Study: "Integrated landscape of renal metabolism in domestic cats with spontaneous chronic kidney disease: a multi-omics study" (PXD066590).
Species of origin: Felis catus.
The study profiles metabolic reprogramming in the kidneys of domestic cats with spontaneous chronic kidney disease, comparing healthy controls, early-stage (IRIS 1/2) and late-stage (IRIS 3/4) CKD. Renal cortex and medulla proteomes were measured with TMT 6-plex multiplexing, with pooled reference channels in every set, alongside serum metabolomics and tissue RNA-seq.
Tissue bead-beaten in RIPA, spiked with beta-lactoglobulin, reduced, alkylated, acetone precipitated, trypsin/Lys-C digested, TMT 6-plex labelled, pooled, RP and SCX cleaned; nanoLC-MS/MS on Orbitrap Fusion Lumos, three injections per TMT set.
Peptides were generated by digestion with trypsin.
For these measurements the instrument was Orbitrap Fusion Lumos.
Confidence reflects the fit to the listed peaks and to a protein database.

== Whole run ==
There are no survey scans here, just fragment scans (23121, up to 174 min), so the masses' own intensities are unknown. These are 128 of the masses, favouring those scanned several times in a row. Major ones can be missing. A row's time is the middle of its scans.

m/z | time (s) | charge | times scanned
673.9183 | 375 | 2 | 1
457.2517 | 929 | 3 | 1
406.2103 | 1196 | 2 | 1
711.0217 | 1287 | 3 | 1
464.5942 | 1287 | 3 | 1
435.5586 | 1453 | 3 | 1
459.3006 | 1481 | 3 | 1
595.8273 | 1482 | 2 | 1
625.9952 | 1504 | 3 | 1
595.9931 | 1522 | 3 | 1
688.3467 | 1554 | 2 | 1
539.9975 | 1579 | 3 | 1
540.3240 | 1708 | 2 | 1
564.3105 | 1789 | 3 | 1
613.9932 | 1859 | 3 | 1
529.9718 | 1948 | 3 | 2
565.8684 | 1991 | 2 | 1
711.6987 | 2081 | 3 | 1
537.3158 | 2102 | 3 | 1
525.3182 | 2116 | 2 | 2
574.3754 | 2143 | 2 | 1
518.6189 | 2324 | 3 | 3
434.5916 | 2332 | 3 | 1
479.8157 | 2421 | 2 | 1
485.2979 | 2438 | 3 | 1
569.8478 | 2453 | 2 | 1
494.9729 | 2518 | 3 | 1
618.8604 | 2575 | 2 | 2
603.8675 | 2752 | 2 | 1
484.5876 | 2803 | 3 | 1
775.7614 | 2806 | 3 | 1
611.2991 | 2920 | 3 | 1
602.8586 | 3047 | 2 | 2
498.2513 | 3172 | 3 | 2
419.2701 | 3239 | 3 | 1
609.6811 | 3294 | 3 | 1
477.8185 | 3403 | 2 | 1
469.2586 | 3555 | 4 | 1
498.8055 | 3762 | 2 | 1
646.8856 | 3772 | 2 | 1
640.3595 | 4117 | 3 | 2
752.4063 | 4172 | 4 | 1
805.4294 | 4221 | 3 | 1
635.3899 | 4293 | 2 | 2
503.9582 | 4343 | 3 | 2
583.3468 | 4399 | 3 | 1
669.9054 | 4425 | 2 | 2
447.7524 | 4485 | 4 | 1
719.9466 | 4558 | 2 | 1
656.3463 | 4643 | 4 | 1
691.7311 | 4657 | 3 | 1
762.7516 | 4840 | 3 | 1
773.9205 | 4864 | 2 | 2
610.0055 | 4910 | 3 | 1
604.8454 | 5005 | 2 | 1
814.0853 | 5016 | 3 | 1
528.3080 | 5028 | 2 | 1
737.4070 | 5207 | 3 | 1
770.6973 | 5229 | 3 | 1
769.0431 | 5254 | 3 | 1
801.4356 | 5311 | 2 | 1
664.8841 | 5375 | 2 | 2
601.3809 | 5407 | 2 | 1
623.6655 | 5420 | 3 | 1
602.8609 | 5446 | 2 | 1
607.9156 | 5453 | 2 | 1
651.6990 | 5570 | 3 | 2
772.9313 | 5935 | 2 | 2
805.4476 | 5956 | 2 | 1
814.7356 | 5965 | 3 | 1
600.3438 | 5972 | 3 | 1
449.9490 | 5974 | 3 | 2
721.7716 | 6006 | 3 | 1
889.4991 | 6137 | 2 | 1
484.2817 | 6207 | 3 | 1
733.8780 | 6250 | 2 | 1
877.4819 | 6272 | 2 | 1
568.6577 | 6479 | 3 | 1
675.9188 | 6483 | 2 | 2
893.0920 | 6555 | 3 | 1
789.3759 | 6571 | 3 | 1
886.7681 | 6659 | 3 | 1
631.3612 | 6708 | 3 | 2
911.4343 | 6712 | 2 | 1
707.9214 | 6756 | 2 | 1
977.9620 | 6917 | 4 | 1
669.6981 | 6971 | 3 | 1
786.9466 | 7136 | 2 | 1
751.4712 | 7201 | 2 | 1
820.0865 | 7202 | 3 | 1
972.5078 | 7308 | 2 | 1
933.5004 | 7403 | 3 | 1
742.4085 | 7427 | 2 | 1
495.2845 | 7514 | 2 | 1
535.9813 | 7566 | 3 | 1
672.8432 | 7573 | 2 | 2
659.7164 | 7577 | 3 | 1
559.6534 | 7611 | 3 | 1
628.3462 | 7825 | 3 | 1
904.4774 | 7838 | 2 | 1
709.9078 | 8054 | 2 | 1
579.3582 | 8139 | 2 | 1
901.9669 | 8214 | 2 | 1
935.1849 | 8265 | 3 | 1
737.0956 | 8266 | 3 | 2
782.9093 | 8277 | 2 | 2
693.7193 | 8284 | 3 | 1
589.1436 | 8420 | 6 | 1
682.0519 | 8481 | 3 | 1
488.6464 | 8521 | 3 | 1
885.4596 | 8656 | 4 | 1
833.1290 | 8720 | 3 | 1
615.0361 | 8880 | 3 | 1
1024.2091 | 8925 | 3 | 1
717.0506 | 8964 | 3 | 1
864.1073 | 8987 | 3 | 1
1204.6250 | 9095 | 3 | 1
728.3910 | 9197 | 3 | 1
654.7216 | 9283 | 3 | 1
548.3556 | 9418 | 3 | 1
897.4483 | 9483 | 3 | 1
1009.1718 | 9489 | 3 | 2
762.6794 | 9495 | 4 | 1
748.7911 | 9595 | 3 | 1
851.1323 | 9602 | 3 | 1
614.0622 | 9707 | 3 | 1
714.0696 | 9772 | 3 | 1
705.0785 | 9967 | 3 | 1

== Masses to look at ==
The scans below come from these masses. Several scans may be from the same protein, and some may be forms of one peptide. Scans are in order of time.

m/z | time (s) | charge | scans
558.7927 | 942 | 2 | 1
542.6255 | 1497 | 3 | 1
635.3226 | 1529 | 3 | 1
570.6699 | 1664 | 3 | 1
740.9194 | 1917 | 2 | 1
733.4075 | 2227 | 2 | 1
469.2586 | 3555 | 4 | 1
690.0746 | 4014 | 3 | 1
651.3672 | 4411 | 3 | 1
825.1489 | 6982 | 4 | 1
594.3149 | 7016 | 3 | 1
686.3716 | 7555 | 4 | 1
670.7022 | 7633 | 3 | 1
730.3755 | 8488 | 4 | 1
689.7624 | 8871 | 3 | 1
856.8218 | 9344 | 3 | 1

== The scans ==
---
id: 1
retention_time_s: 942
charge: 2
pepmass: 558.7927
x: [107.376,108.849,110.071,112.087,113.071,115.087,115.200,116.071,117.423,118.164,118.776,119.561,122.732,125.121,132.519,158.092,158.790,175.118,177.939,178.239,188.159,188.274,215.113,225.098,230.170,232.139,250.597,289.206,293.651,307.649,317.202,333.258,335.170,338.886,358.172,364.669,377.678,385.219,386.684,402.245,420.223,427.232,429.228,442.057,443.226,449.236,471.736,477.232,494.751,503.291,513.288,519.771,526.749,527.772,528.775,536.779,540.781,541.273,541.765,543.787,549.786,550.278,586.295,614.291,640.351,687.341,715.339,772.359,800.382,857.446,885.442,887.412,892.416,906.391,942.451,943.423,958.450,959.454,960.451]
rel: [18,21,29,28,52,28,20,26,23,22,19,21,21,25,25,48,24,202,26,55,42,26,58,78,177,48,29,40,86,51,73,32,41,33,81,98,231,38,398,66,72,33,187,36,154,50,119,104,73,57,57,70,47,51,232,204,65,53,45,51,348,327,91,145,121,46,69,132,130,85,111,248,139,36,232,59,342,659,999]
Peak annotations:
175.118: y1
232.139: y2
402.245: y4
503.291: y5
640.351: y6
800.382: y7
317.202: b1
477.232: b2
614.291: b3
715.339: b4
358.172: b4++
772.359: b5
386.684: b5++
885.442: b6
443.226: b6++
471.736: b7++
158.092: y1-NH3
215.113: y2-NH3
385.219: y4-NH3
377.678: b5-H2O++
289.206: a1
449.236: a2
586.295: a3
687.341: a4
857.446: a6
549.786: p-H2O++
550.278: p-NH3++
110.071: imm(H)
112.087: imm(R-NH3)
230.170: cleaved tag
Plausible peptides:
1. (tmt)-SC(cam)HTGLGR (confidence 99%)

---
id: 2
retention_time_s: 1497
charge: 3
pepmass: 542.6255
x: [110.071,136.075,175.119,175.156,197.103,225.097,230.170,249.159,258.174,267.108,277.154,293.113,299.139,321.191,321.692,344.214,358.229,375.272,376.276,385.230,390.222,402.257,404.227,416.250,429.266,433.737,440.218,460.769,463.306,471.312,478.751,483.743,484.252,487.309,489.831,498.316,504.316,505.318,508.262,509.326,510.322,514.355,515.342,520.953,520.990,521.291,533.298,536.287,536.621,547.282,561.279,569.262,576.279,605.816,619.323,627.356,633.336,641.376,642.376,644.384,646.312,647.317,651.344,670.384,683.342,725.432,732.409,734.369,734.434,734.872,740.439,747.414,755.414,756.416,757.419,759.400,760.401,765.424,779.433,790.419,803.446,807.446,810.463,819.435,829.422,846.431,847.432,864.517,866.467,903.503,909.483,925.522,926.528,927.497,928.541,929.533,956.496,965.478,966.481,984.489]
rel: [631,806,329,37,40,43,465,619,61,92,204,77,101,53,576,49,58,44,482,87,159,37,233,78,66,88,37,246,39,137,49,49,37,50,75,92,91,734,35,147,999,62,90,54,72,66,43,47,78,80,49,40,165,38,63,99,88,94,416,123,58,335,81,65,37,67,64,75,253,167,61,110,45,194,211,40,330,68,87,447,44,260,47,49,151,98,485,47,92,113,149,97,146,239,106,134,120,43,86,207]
Peak annotations:
376.276: y1
505.318: y2
642.376: y3
321.692: y3++
779.433: y4
390.222: y4++
866.467: y5
433.737: y5++
605.816: y8++
416.250: b1
576.279: b2
647.317: b3
760.401: b4
847.432: b5
984.489: b6
561.279: b7++
487.309: y2-H2O
829.422: b5-H2O
966.481: b6-H2O
483.743: b6-H2O++
619.323: a3
732.409: a4
819.435: a5
956.496: a6
536.621: p-H2O+++
110.071: imm(H)
230.170: cleaved tag
Plausible peptides:
1. (tmt)-WC(cam)AISHHEK(tmt) (confidence 99%)

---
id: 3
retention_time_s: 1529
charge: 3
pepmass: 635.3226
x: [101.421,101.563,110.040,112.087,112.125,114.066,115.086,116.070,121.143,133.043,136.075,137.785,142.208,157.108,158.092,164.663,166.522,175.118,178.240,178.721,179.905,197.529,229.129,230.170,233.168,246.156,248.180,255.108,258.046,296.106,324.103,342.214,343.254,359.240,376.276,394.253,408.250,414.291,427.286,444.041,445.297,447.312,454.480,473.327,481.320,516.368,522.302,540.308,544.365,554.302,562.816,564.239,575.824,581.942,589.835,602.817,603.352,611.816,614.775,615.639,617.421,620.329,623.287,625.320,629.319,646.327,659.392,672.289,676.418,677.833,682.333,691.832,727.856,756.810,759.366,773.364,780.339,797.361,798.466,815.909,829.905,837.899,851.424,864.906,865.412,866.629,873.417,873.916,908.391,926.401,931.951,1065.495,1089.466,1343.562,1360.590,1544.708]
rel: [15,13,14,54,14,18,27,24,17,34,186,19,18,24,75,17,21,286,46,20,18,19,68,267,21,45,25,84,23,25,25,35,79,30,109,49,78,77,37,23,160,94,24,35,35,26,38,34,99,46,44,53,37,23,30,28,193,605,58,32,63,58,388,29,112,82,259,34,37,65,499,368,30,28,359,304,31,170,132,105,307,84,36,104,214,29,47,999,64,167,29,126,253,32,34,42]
Peak annotations:
175.118: y1
246.156: y2
359.240: y3
522.302: y4
682.333: y5
797.361: y6
926.401: y7
1089.466: y8
623.287: y9++
1360.590: y10
445.297: b2
544.365: b3
659.392: b4
408.250: b5++
554.302: b7++
611.816: b8++
691.832: b9++
773.364: b10++
829.905: b11++
157.108: y1-H2O
158.092: y1-NH3
229.129: y2-NH3
342.214: y3-NH3
780.339: y6-NH3
908.391: y7-H2O
614.775: y9-NH3++
1343.562: y10-NH3
672.289: y10-NH3++
427.286: b2-H2O
798.466: b5-NH3
602.817: b8-H2O++
516.368: a3
629.319: p-H2O+++
296.106: C(cam)Y-CO internal
324.103: C(cam)Y internal
564.239: DRYE internal
112.087: imm(R-NH3)
133.043: imm(C(cam))
136.075: imm(Y)
230.170: cleaved tag
Plausible peptides:
1. (tmt)-KSVDRYEDC(cam)YLAR (confidence 95%)

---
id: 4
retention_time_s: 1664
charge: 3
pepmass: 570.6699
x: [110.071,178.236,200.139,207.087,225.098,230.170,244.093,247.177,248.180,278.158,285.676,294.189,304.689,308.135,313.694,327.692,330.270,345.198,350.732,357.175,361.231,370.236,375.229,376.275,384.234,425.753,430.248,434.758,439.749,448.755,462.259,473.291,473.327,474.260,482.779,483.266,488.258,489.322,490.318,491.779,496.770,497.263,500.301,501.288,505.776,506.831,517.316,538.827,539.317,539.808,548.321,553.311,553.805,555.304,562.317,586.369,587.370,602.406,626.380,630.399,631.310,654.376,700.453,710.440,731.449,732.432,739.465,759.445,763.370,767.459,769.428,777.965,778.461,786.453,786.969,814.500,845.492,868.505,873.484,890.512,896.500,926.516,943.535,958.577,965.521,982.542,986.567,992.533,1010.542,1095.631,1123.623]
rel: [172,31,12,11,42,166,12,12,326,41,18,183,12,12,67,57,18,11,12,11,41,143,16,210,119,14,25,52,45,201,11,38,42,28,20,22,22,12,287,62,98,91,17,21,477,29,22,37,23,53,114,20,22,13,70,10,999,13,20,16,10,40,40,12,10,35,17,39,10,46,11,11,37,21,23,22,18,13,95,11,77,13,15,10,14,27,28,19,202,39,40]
Peak annotations:
376.275: y1
490.318: y2
587.370: y3
294.189: y3++
700.453: y4
350.732: y4++
814.500: y5
943.535: y6
555.304: b3
278.158: b3++
654.376: b4
327.692: b4++
767.459: b5
384.234: b5++
896.500: b6
448.755: b6++
1010.542: b7
505.776: b7++
1123.623: b8
562.317: b8++
473.291: y2-NH3
285.676: y3-NH3++
926.516: y6-NH3
375.229: b5-H2O++
439.749: b6-H2O++
992.533: b7-H2O
496.770: b7-H2O++
497.263: b7-NH3++
553.311: b8-H2O++
553.805: b8-NH3++
626.380: a4
739.465: a5
868.505: a6
1095.631: a8
244.093: EN internal
357.175: LEN internal
110.071: imm(H)
230.170: cleaved tag
Plausible peptides:
1. (tmt)-HSTVLENLPNK(tmt) (confidence 99%)

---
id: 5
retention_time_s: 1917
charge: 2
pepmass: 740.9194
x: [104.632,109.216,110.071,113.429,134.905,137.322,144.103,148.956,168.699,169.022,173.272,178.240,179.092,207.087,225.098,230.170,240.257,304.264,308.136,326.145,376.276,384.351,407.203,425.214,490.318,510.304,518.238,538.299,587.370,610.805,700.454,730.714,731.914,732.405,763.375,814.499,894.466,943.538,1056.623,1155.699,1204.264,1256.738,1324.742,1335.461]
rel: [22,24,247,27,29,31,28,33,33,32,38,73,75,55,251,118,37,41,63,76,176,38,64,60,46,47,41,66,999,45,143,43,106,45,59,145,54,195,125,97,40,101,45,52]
Relative to scan 4, this peptide measures about 229.16 Da lighter. Shared peaks include that scan's y1, y2, y3, y4, y5 and y6. Moved by the same mass: scan 4's b3 to 326.145, b4 to 425.214, b5 to 538.299, b8 to 894.466.
Peak annotations:
376.276: y1
490.318: y2
587.370: y3
700.454: y4
814.499: y5
943.538: y6
1056.623: y7
1155.699: y8
1256.738: y9
225.098: b2
326.145: b3
425.214: b4
538.299: b5
894.466: b8
207.087: b2-H2O
308.136: b3-H2O
407.203: b4-H2O
763.375: b7-H2O
510.304: a5
731.914: p-H2O++
732.405: p-NH3++
110.071: imm(H)
230.170: cleaved tag
Plausible peptides:
1. HSTVLENLPNK(tmt) (confidence 99%)

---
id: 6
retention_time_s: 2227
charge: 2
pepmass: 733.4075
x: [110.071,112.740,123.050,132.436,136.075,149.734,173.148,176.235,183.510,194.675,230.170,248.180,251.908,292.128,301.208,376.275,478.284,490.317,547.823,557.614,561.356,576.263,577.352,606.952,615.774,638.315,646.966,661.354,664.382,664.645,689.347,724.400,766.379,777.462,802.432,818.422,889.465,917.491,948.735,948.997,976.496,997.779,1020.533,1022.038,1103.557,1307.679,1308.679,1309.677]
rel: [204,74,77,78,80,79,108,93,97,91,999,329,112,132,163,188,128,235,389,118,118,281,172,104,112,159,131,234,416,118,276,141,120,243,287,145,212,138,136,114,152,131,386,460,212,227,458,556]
Peak annotations:
376.275: y1
490.317: y2
577.352: y3
664.382: y4
777.462: y5
576.263: b3
689.347: b4
802.432: b5
889.465: b6
976.496: b7
661.354: a4
724.400: p-H2O++
230.170: cleaved tag
Plausible peptides:
1. (tmt)-GEC(cam)IISSNK(tmt) (confidence 99%)

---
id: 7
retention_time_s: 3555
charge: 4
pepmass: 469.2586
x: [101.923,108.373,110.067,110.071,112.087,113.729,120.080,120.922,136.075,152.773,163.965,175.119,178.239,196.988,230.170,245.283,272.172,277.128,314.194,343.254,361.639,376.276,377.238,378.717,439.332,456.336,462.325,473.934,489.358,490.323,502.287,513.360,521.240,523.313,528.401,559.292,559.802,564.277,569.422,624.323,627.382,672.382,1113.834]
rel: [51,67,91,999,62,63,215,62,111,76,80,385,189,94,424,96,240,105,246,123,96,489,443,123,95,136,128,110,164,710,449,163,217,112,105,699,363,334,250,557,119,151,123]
Peak annotations:
175.119: y1
564.277: y4
502.287: y8++
559.802: y9++
624.323: y10++
377.238: b1
490.323: b2
627.382: b3
314.194: b3++
378.717: b4++
462.325: a2
110.071: imm(H)
112.087: imm(R-NH3)
120.080: imm(F)
136.075: imm(Y)
230.170: cleaved tag
Plausible peptides:
1. (tmt)-FIHEDGIIRPYER (confidence 99%)

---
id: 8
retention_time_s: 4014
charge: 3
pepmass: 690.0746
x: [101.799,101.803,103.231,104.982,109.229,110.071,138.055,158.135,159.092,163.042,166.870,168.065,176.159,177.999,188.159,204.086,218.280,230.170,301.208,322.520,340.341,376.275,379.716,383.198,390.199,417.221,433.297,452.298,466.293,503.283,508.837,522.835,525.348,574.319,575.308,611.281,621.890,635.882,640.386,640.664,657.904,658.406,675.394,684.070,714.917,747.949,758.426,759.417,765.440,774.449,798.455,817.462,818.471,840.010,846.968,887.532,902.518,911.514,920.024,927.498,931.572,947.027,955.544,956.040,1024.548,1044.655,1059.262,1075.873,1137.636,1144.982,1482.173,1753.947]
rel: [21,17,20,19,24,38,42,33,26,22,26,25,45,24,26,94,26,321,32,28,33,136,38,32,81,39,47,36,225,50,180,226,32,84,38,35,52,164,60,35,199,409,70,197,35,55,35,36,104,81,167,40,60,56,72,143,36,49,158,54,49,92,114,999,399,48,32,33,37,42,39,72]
Peak annotations:
376.275: y1
640.386: y3
798.455: y5
927.498: y6
1024.548: y7
1137.636: y8
747.949: y9++
840.010: y11++
390.199: b1
503.283: b2
574.319: b3
931.572: b4
466.293: b4++
1044.655: b5
522.835: b5++
635.882: b7++
714.917: b9++
765.440: b10++
846.968: b11++
684.070: p-H2O+++
230.170: cleaved tag
Plausible peptides:
1. (tmt)-C(cam)LAK(tmt)LPEGTTYK(tmt) (confidence 99%)

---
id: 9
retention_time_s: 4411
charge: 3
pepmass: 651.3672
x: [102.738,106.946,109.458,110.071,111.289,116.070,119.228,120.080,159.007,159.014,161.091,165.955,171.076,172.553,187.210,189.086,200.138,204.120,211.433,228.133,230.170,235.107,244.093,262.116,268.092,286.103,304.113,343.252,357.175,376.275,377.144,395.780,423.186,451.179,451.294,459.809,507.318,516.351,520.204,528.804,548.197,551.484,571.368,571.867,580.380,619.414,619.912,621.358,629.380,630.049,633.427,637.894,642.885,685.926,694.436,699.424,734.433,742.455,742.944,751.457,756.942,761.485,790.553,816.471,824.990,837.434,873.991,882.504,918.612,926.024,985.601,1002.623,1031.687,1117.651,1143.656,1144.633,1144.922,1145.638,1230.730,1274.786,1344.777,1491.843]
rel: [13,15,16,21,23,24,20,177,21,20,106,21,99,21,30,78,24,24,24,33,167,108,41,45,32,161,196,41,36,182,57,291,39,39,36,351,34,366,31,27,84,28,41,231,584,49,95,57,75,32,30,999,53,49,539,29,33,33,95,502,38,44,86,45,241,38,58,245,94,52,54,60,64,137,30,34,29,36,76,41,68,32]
Peak annotations:
376.275: y1
790.553: y3
395.780: y3++
918.612: y4
459.809: y4++
1031.687: y5
516.351: y5++
580.380: y6++
1274.786: y7
637.894: y7++
694.436: y8++
751.457: y9++
824.990: y10++
882.504: y11++
926.024: y12++
189.086: b2
304.113: b3
451.179: b4
451.294: y4-NH3++
571.867: y6-NH3++
629.380: y7-NH3++
685.926: y8-NH3++
742.455: y9-H2O++
742.944: y9-NH3++
816.471: y10-NH3++
873.991: y11-NH3++
171.076: b2-H2O
286.103: b3-H2O
548.197: b5-NH3
161.091: a2
423.186: a4
200.138: NL-CO internal
228.133: NL internal
244.093: DQ internal
262.116: FN internal
357.175: LDQ internal
377.144: DFN internal
120.080: imm(F)
230.170: cleaved tag
Plausible peptides:
1. TSDFNLDQLQGK(tmt)K(tmt) (confidence 99%)

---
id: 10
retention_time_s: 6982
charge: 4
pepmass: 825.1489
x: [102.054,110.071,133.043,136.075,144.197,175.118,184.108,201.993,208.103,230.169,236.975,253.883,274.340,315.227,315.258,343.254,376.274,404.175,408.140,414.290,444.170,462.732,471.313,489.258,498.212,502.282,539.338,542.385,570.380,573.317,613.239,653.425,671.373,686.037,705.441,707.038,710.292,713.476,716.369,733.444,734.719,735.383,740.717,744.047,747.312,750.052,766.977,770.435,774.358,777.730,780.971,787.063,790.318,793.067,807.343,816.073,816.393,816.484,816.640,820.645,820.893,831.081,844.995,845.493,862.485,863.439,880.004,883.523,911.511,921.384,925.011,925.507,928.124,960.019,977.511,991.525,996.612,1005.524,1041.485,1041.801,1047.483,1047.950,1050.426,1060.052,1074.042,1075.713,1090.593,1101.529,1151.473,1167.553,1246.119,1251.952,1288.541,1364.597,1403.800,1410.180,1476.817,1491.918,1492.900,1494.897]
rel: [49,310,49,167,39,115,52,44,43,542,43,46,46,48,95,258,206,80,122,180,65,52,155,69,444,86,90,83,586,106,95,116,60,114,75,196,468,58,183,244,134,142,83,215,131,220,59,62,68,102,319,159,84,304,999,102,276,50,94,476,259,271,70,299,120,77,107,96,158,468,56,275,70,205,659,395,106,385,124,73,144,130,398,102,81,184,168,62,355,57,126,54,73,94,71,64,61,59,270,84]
Peak annotations:
175.118: y1
498.212: y3
613.239: y4
710.292: y5
807.343: y6
404.175: y6++
921.384: y7
1050.426: y8
1151.473: y9
1288.541: y10
1047.950: y14++
774.358: y16+++
1364.597: y19++
343.254: b1
414.290: b2
471.313: b3
570.380: b4
733.444: b5
862.485: b6
977.511: b7
1090.593: b8
780.971: b10++
845.493: b11++
925.507: b12++
1005.524: b13++
716.369: b14+++
750.052: b15+++
793.067: b16+++
1246.119: b17++
831.081: b17+++
863.439: b18+++
790.318: y6-NH3
315.258: a1
542.385: a4
820.645: p-H2O++++
820.893: p-NH3++++
408.140: YED internal
713.476: LLK(tmt)E internal
102.054: imm(E)
110.071: imm(H)
133.043: imm(C(cam))
136.075: imm(Y)
230.169: cleaved tag
Plausible peptides:
1. (tmt)-IAGVYEDLLK(tmt)EC(cam)C(cam)HTENPPDC(cam)YR (confidence 99%)

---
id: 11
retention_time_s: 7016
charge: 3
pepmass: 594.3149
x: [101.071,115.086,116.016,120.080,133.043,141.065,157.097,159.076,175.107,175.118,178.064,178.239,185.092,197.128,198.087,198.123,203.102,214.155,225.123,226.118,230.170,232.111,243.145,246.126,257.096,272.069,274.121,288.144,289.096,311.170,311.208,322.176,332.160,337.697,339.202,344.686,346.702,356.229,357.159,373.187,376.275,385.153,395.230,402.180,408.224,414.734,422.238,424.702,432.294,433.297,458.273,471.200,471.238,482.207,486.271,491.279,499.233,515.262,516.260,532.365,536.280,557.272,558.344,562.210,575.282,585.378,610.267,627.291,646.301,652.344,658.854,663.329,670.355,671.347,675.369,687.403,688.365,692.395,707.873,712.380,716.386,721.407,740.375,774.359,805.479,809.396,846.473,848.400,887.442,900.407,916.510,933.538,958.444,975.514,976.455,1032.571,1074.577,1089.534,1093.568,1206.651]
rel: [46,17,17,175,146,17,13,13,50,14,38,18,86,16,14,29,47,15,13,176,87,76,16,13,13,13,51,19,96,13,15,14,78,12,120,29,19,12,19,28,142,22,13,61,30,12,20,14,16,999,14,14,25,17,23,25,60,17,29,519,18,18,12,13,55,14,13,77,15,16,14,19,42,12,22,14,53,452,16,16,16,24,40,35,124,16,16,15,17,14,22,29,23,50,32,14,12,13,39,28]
Peak annotations:
376.275: y1
433.297: y2
532.365: y3
692.395: y4
346.702: y4++
805.479: y5
933.538: y6
1093.568: y7
1206.651: y8
716.386: y10++
203.102: b2
575.282: b5
688.365: b6
848.400: b7
976.455: b8
1089.534: b9
675.369: y4-NH3
916.510: y6-NH3
707.873: y10-NH3++
185.092: b2-H2O
332.160: b3-H2O
557.272: b5-H2O
670.355: b6-H2O
958.444: b8-H2O
175.107: a2
322.176: a3
157.097: VG internal
198.123: PQ-CO internal
226.118: PQ internal
246.126: LC(cam)-CO internal
274.121: LC(cam) internal
289.096: C(cam)Q internal
339.202: PQL internal
373.187: FPQ internal
402.180: QLC(cam) internal
486.271: FPQL internal
499.233: PQLC(cam) internal
515.262: LC(cam)QL internal
562.210: C(cam)QLC(cam) internal
627.291: PQLC(cam)Q internal
740.375: PQLC(cam)QL internal
101.071: imm(Q)
120.080: imm(F)
133.043: imm(C(cam))
230.170: cleaved tag
Plausible peptides:
1. TTFPQLC(cam)QLC(cam)VGK(tmt) (confidence 99%)

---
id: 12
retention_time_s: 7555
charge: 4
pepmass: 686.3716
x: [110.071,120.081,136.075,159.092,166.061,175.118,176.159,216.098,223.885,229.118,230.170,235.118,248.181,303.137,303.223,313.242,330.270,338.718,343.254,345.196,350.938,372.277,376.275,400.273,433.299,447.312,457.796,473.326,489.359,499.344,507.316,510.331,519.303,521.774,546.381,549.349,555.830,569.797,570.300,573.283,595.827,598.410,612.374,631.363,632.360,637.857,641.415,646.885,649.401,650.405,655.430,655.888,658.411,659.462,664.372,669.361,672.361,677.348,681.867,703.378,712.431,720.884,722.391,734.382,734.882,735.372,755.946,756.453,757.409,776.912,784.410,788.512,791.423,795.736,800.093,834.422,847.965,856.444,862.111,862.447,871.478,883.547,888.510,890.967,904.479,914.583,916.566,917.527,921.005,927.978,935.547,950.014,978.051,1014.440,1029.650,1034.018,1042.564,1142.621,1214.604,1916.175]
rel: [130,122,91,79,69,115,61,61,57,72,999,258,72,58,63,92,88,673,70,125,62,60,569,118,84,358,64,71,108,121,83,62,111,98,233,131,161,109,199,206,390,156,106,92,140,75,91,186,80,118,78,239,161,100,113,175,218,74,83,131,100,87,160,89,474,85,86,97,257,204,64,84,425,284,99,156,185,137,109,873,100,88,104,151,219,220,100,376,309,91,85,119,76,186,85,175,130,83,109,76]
Peak annotations:
376.275: y1
338.718: y4++
888.510: y6
637.857: y9++
703.378: y10++
776.912: y11++
834.422: y12++
800.093: y16+++
345.196: b1
595.827: b6++
669.361: b7++
734.882: b8++
791.423: b9++
847.965: b10++
927.978: b11++
1034.018: b13++
871.478: y6-NH3
681.867: p-H2O++++
120.081: imm(F)
230.170: cleaved tag
Plausible peptides:
1. (tmt)-DLK(tmt)MEDFMLLC(cam)PDGSRK(tmt) (confidence 99%)

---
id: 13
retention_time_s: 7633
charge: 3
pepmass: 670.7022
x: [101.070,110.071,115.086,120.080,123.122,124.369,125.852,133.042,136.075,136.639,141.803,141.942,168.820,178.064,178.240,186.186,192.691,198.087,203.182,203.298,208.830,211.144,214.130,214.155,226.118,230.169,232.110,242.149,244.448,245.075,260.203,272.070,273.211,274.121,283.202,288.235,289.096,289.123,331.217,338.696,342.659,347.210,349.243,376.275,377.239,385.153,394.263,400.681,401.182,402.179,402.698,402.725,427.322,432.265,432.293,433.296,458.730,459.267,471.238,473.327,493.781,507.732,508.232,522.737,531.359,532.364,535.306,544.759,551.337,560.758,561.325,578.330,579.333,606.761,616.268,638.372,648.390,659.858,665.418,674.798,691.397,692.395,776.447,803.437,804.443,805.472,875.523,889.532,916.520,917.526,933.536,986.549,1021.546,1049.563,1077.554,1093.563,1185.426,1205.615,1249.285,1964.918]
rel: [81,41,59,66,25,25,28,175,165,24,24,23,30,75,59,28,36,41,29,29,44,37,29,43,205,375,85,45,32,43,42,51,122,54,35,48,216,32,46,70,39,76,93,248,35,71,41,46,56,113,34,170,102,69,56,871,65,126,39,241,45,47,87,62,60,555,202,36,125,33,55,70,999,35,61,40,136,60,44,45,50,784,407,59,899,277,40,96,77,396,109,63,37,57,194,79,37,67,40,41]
Relative to scan 11, the neutral mass is about 229.16 Da heavier. The peaks in common include that scan's y1, y2, y3, y4, y5, y6 and y7. Moved by the same mass: scan 11's b2 to 432.265, b5 to 804.443, b6 to 917.526, b7 to 1077.554, b8 to 1205.615.
Peak annotations:
376.275: y1
433.296: y2
532.364: y3
692.395: y4
805.472: y5
933.536: y6
1093.563: y7
331.217: b1
432.265: b2
579.333: b3
804.443: b5
917.526: b6
1077.554: b7
1205.615: b8
561.325: b3-H2O
551.337: a3
776.447: a5
889.532: a6
1049.563: a7
214.155: QL-CO internal
226.118: PQ internal
242.149: QL internal
274.121: LC(cam) internal
289.096: C(cam)Q internal
402.179: QLC(cam) internal
101.070: imm(Q)
120.080: imm(F)
133.042: imm(C(cam))
230.169: cleaved tag
Plausible peptides:
1. (tmt)-TTFPQLC(cam)QLC(cam)VGK(tmt) (confidence 99%)

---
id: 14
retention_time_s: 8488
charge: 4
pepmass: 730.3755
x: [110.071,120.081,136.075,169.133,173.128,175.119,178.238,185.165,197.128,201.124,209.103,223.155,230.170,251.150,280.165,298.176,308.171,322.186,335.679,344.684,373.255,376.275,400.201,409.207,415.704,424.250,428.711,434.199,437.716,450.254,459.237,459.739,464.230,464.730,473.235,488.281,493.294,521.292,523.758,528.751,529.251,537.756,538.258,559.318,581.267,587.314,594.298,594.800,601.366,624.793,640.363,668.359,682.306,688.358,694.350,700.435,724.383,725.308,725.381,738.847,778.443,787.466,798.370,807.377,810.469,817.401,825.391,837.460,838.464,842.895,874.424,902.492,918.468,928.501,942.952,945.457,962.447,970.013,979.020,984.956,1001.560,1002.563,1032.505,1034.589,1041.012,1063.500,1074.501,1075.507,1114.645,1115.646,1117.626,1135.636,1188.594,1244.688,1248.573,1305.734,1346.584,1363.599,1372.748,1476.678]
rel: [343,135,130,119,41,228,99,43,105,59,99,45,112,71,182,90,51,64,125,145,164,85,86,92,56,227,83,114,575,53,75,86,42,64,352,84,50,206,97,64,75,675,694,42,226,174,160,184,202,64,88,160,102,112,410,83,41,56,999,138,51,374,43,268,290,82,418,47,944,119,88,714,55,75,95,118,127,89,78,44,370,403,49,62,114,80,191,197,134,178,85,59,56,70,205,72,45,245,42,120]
Peak annotations:
175.119: y1
434.199: y4
581.267: y5
694.350: y6
825.391: y7
962.447: y8
1063.500: y9
1248.573: y11
624.793: y11++
1363.599: y12
682.306: y12++
1476.678: y13
738.847: y13++
807.377: y14++
842.895: y15++
942.952: y17++
1041.012: y19++
450.254: b2
521.292: b3
668.359: b4
725.381: b5
838.464: b6
1034.589: b8
1135.636: b9
1305.734: b11
778.443: b13++
928.501: b16++
979.020: b17++
1346.584: y12-NH3
798.370: y14-H2O++
1032.505: y19-NH3++
1117.626: b9-H2O
970.013: b17-H2O++
493.294: a3
640.363: a4
810.469: a6
169.133: PV-CO internal
173.128: VT-CO internal
197.128: PV internal
201.124: VT internal
209.103: AH internal
223.155: HL-CO internal
251.150: HL internal
280.165: PVT-H2O internal
298.176: PVT internal
308.171: VAH internal
322.186: AHL internal
110.071: imm(H)
120.081: imm(F)
136.075: imm(Y)
230.170: cleaved tag
Plausible peptides:
1. (tmt)-YGAFGLPVTVAHLDGQTHMLFGSDR (confidence 99%)
Likely interfering peptide: (tmt)-GHYTEGAELVDSVLDVVR (3+, m/z 730.05): y3 373.255, b2 424.250, y4 488.281, b3 587.314, y5 601.366, b4 688.358, y6 700.435, y7 787.466, b5 817.401, b6 874.424, y8 902.492, b7 945.457, y9 1001.560, b8 1074.501, y10 1114.645

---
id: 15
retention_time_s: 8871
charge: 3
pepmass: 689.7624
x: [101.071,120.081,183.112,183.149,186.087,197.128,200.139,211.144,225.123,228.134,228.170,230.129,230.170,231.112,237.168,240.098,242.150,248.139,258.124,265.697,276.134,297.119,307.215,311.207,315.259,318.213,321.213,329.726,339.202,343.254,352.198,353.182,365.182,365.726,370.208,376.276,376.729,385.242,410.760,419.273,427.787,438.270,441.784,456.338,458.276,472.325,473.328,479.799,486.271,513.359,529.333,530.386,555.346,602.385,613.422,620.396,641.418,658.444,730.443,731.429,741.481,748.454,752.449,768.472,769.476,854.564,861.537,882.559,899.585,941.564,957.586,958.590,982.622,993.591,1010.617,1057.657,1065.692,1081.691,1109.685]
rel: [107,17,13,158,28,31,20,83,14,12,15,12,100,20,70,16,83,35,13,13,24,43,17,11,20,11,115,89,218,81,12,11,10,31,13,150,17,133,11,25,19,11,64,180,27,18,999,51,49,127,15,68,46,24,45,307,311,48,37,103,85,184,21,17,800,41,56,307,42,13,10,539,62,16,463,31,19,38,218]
Peak annotations:
376.276: y1
473.328: y2
237.168: y2++
620.396: y3
748.454: y4
861.537: y5
958.590: y6
479.799: y6++
1057.657: y7
529.333: y7++
343.254: b1
456.338: b2
513.359: b3
641.418: b4
769.476: b5
882.559: b6
1010.617: b7
1109.685: b8
602.385: y3-H2O
730.443: y4-H2O
731.429: y4-NH3
941.564: y6-NH3
752.449: b5-NH3
993.591: b7-NH3
315.259: a1
613.422: a4
741.481: a5
854.564: a6
982.622: a7
1081.691: a8
183.149: PI-CO internal
186.087: GQ internal
197.128: VP internal
200.139: QV-CO internal
211.144: PI internal
228.134: QV internal
242.150: QI internal
248.139: QF-CO internal
276.134: QF internal
339.202: PIQ internal
370.208: QQI internal
438.270: IQVP internal
486.271: PIQF internal
101.071: imm(Q)
120.081: imm(F)
230.170: cleaved tag
Plausible peptides:
1. (tmt)-LLGQQIQVPIQFPK(tmt) (confidence 99%)

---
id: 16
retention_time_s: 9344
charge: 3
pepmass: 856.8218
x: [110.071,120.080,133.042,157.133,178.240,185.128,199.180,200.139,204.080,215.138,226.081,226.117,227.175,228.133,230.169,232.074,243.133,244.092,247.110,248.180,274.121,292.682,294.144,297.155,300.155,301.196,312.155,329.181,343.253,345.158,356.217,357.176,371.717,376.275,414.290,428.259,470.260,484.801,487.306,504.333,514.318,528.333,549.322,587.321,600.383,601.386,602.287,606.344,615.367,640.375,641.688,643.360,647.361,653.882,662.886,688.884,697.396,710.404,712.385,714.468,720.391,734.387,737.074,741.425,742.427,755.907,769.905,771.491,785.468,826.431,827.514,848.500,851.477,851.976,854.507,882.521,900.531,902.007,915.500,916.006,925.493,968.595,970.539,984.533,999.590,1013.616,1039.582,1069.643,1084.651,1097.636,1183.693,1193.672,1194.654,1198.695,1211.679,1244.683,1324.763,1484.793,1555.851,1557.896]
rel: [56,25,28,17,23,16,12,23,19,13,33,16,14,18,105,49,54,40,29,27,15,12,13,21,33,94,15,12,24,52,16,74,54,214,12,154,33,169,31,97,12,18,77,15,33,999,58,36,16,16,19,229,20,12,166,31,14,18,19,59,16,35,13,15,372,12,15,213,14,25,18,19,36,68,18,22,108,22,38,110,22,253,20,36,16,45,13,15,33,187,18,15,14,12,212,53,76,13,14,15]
Peak annotations:
376.275: y1
504.333: y2
601.386: y3
301.196: y3++
714.468: y4
771.491: y5
900.531: y6
1013.616: y7
1084.651: y8
1244.683: y9
343.253: b1
414.290: b2
528.333: b3
643.360: b4
742.427: b5
968.595: b7
1097.636: b8
1211.679: b9
1324.763: b10
1484.793: b11
487.306: y2-NH3
292.682: y3-NH3++
882.521: y6-H2O
1193.672: b9-H2O
1194.654: b9-NH3
615.367: a4
1069.643: a8
1183.693: a9
157.133: AL-CO internal
185.128: AL internal
199.180: LL-CO internal
200.139: NI-CO internal
204.080: C(cam)A-CO internal
215.138: LE-CO internal
226.081: EN-H2O internal
226.117: PQ internal
227.175: LL internal
228.133: NI internal
232.074: C(cam)A internal
243.133: LE internal
244.092: EN internal
274.121: IC(cam) internal
300.155: LEG internal
345.158: IC(cam)A internal
356.217: LLE internal
357.176: LEN internal
470.260: LLEN internal
133.042: imm(C(cam))
230.169: cleaved tag
Plausible peptides:
1. (tmt)-LANDVLLENIC(cam)ALEGLPQK(tmt) (confidence 99%)

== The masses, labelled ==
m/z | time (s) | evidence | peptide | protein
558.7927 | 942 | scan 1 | (tmt)-SC(cam)HTGLGR | Serotransferrin (A0ABI7XZV6)
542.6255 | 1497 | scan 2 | (tmt)-WC(cam)AISHHEK(tmt) | Serotransferrin (A0ABI7XZV6)
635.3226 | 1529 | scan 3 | (tmt)-KSVDRYEDC(cam)YLAR | Serotransferrin (A0ABI7XZV6)
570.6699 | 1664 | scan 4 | (tmt)-HSTVLENLPNK(tmt) | Serotransferrin (A0ABI7XZV6)
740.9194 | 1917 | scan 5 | HSTVLENLPNK(tmt) | Serotransferrin (A0ABI7XZV6)
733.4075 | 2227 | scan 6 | (tmt)-GEC(cam)IISSNK(tmt) | AFM
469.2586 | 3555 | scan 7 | (tmt)-FIHEDGIIRPYER | VPS13C
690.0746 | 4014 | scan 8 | (tmt)-C(cam)LAK(tmt)LPEGTTYK(tmt) | Serotransferrin (A0ABI7XZV6)
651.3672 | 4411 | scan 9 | TSDFNLDQLQGK(tmt)K(tmt) | Serotransferrin (A0ABI7XZV6)
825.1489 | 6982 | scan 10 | (tmt)-IAGVYEDLLK(tmt)EC(cam)C(cam)HTENPPDC(cam)YR | AFM
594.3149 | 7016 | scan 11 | TTFPQLC(cam)QLC(cam)VGK(tmt) | Serotransferrin (A0ABI7XZV6)
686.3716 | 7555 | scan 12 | (tmt)-DLK(tmt)MEDFMLLC(cam)PDGSRK(tmt) | Serotransferrin (A0ABI7XZV6)
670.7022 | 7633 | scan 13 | (tmt)-TTFPQLC(cam)QLC(cam)VGK(tmt) | Serotransferrin (A0ABI7XZV6)
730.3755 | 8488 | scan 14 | (tmt)-YGAFGLPVTVAHLDGQTHMLFGSDR | GSTK1
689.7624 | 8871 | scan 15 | (tmt)-LLGQQIQVPIQFPK(tmt) | GSTK1
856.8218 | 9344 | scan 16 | (tmt)-LANDVLLENIC(cam)ALEGLPQK(tmt) | AFM

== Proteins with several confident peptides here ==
- Scans 1, 2, 3, 4, 5, 8, 9, 11, 12 and 13: 8 peptides of Serotransferrin (TF, A0ABI7XZV6). These scans cover residues 123-143, 184-196, 231-241, 257-269, 368-376, 582-598 and 666-677 of its 708 residues.
- Scans 6, 10 and 16: 3 peptides of Albumin domain-containing protein (AFM, A0ABI7XHI1). These scans cover residues 89-107, 311-319 and 373-395 of its 601 residues.
- Scans 14 and 15: 2 peptides of DSBA-like thioredoxin domain-containing protein (GSTK1, A0ABI7Y9V5). These scans cover residues 72-85 and 178-202 of its 437 residues.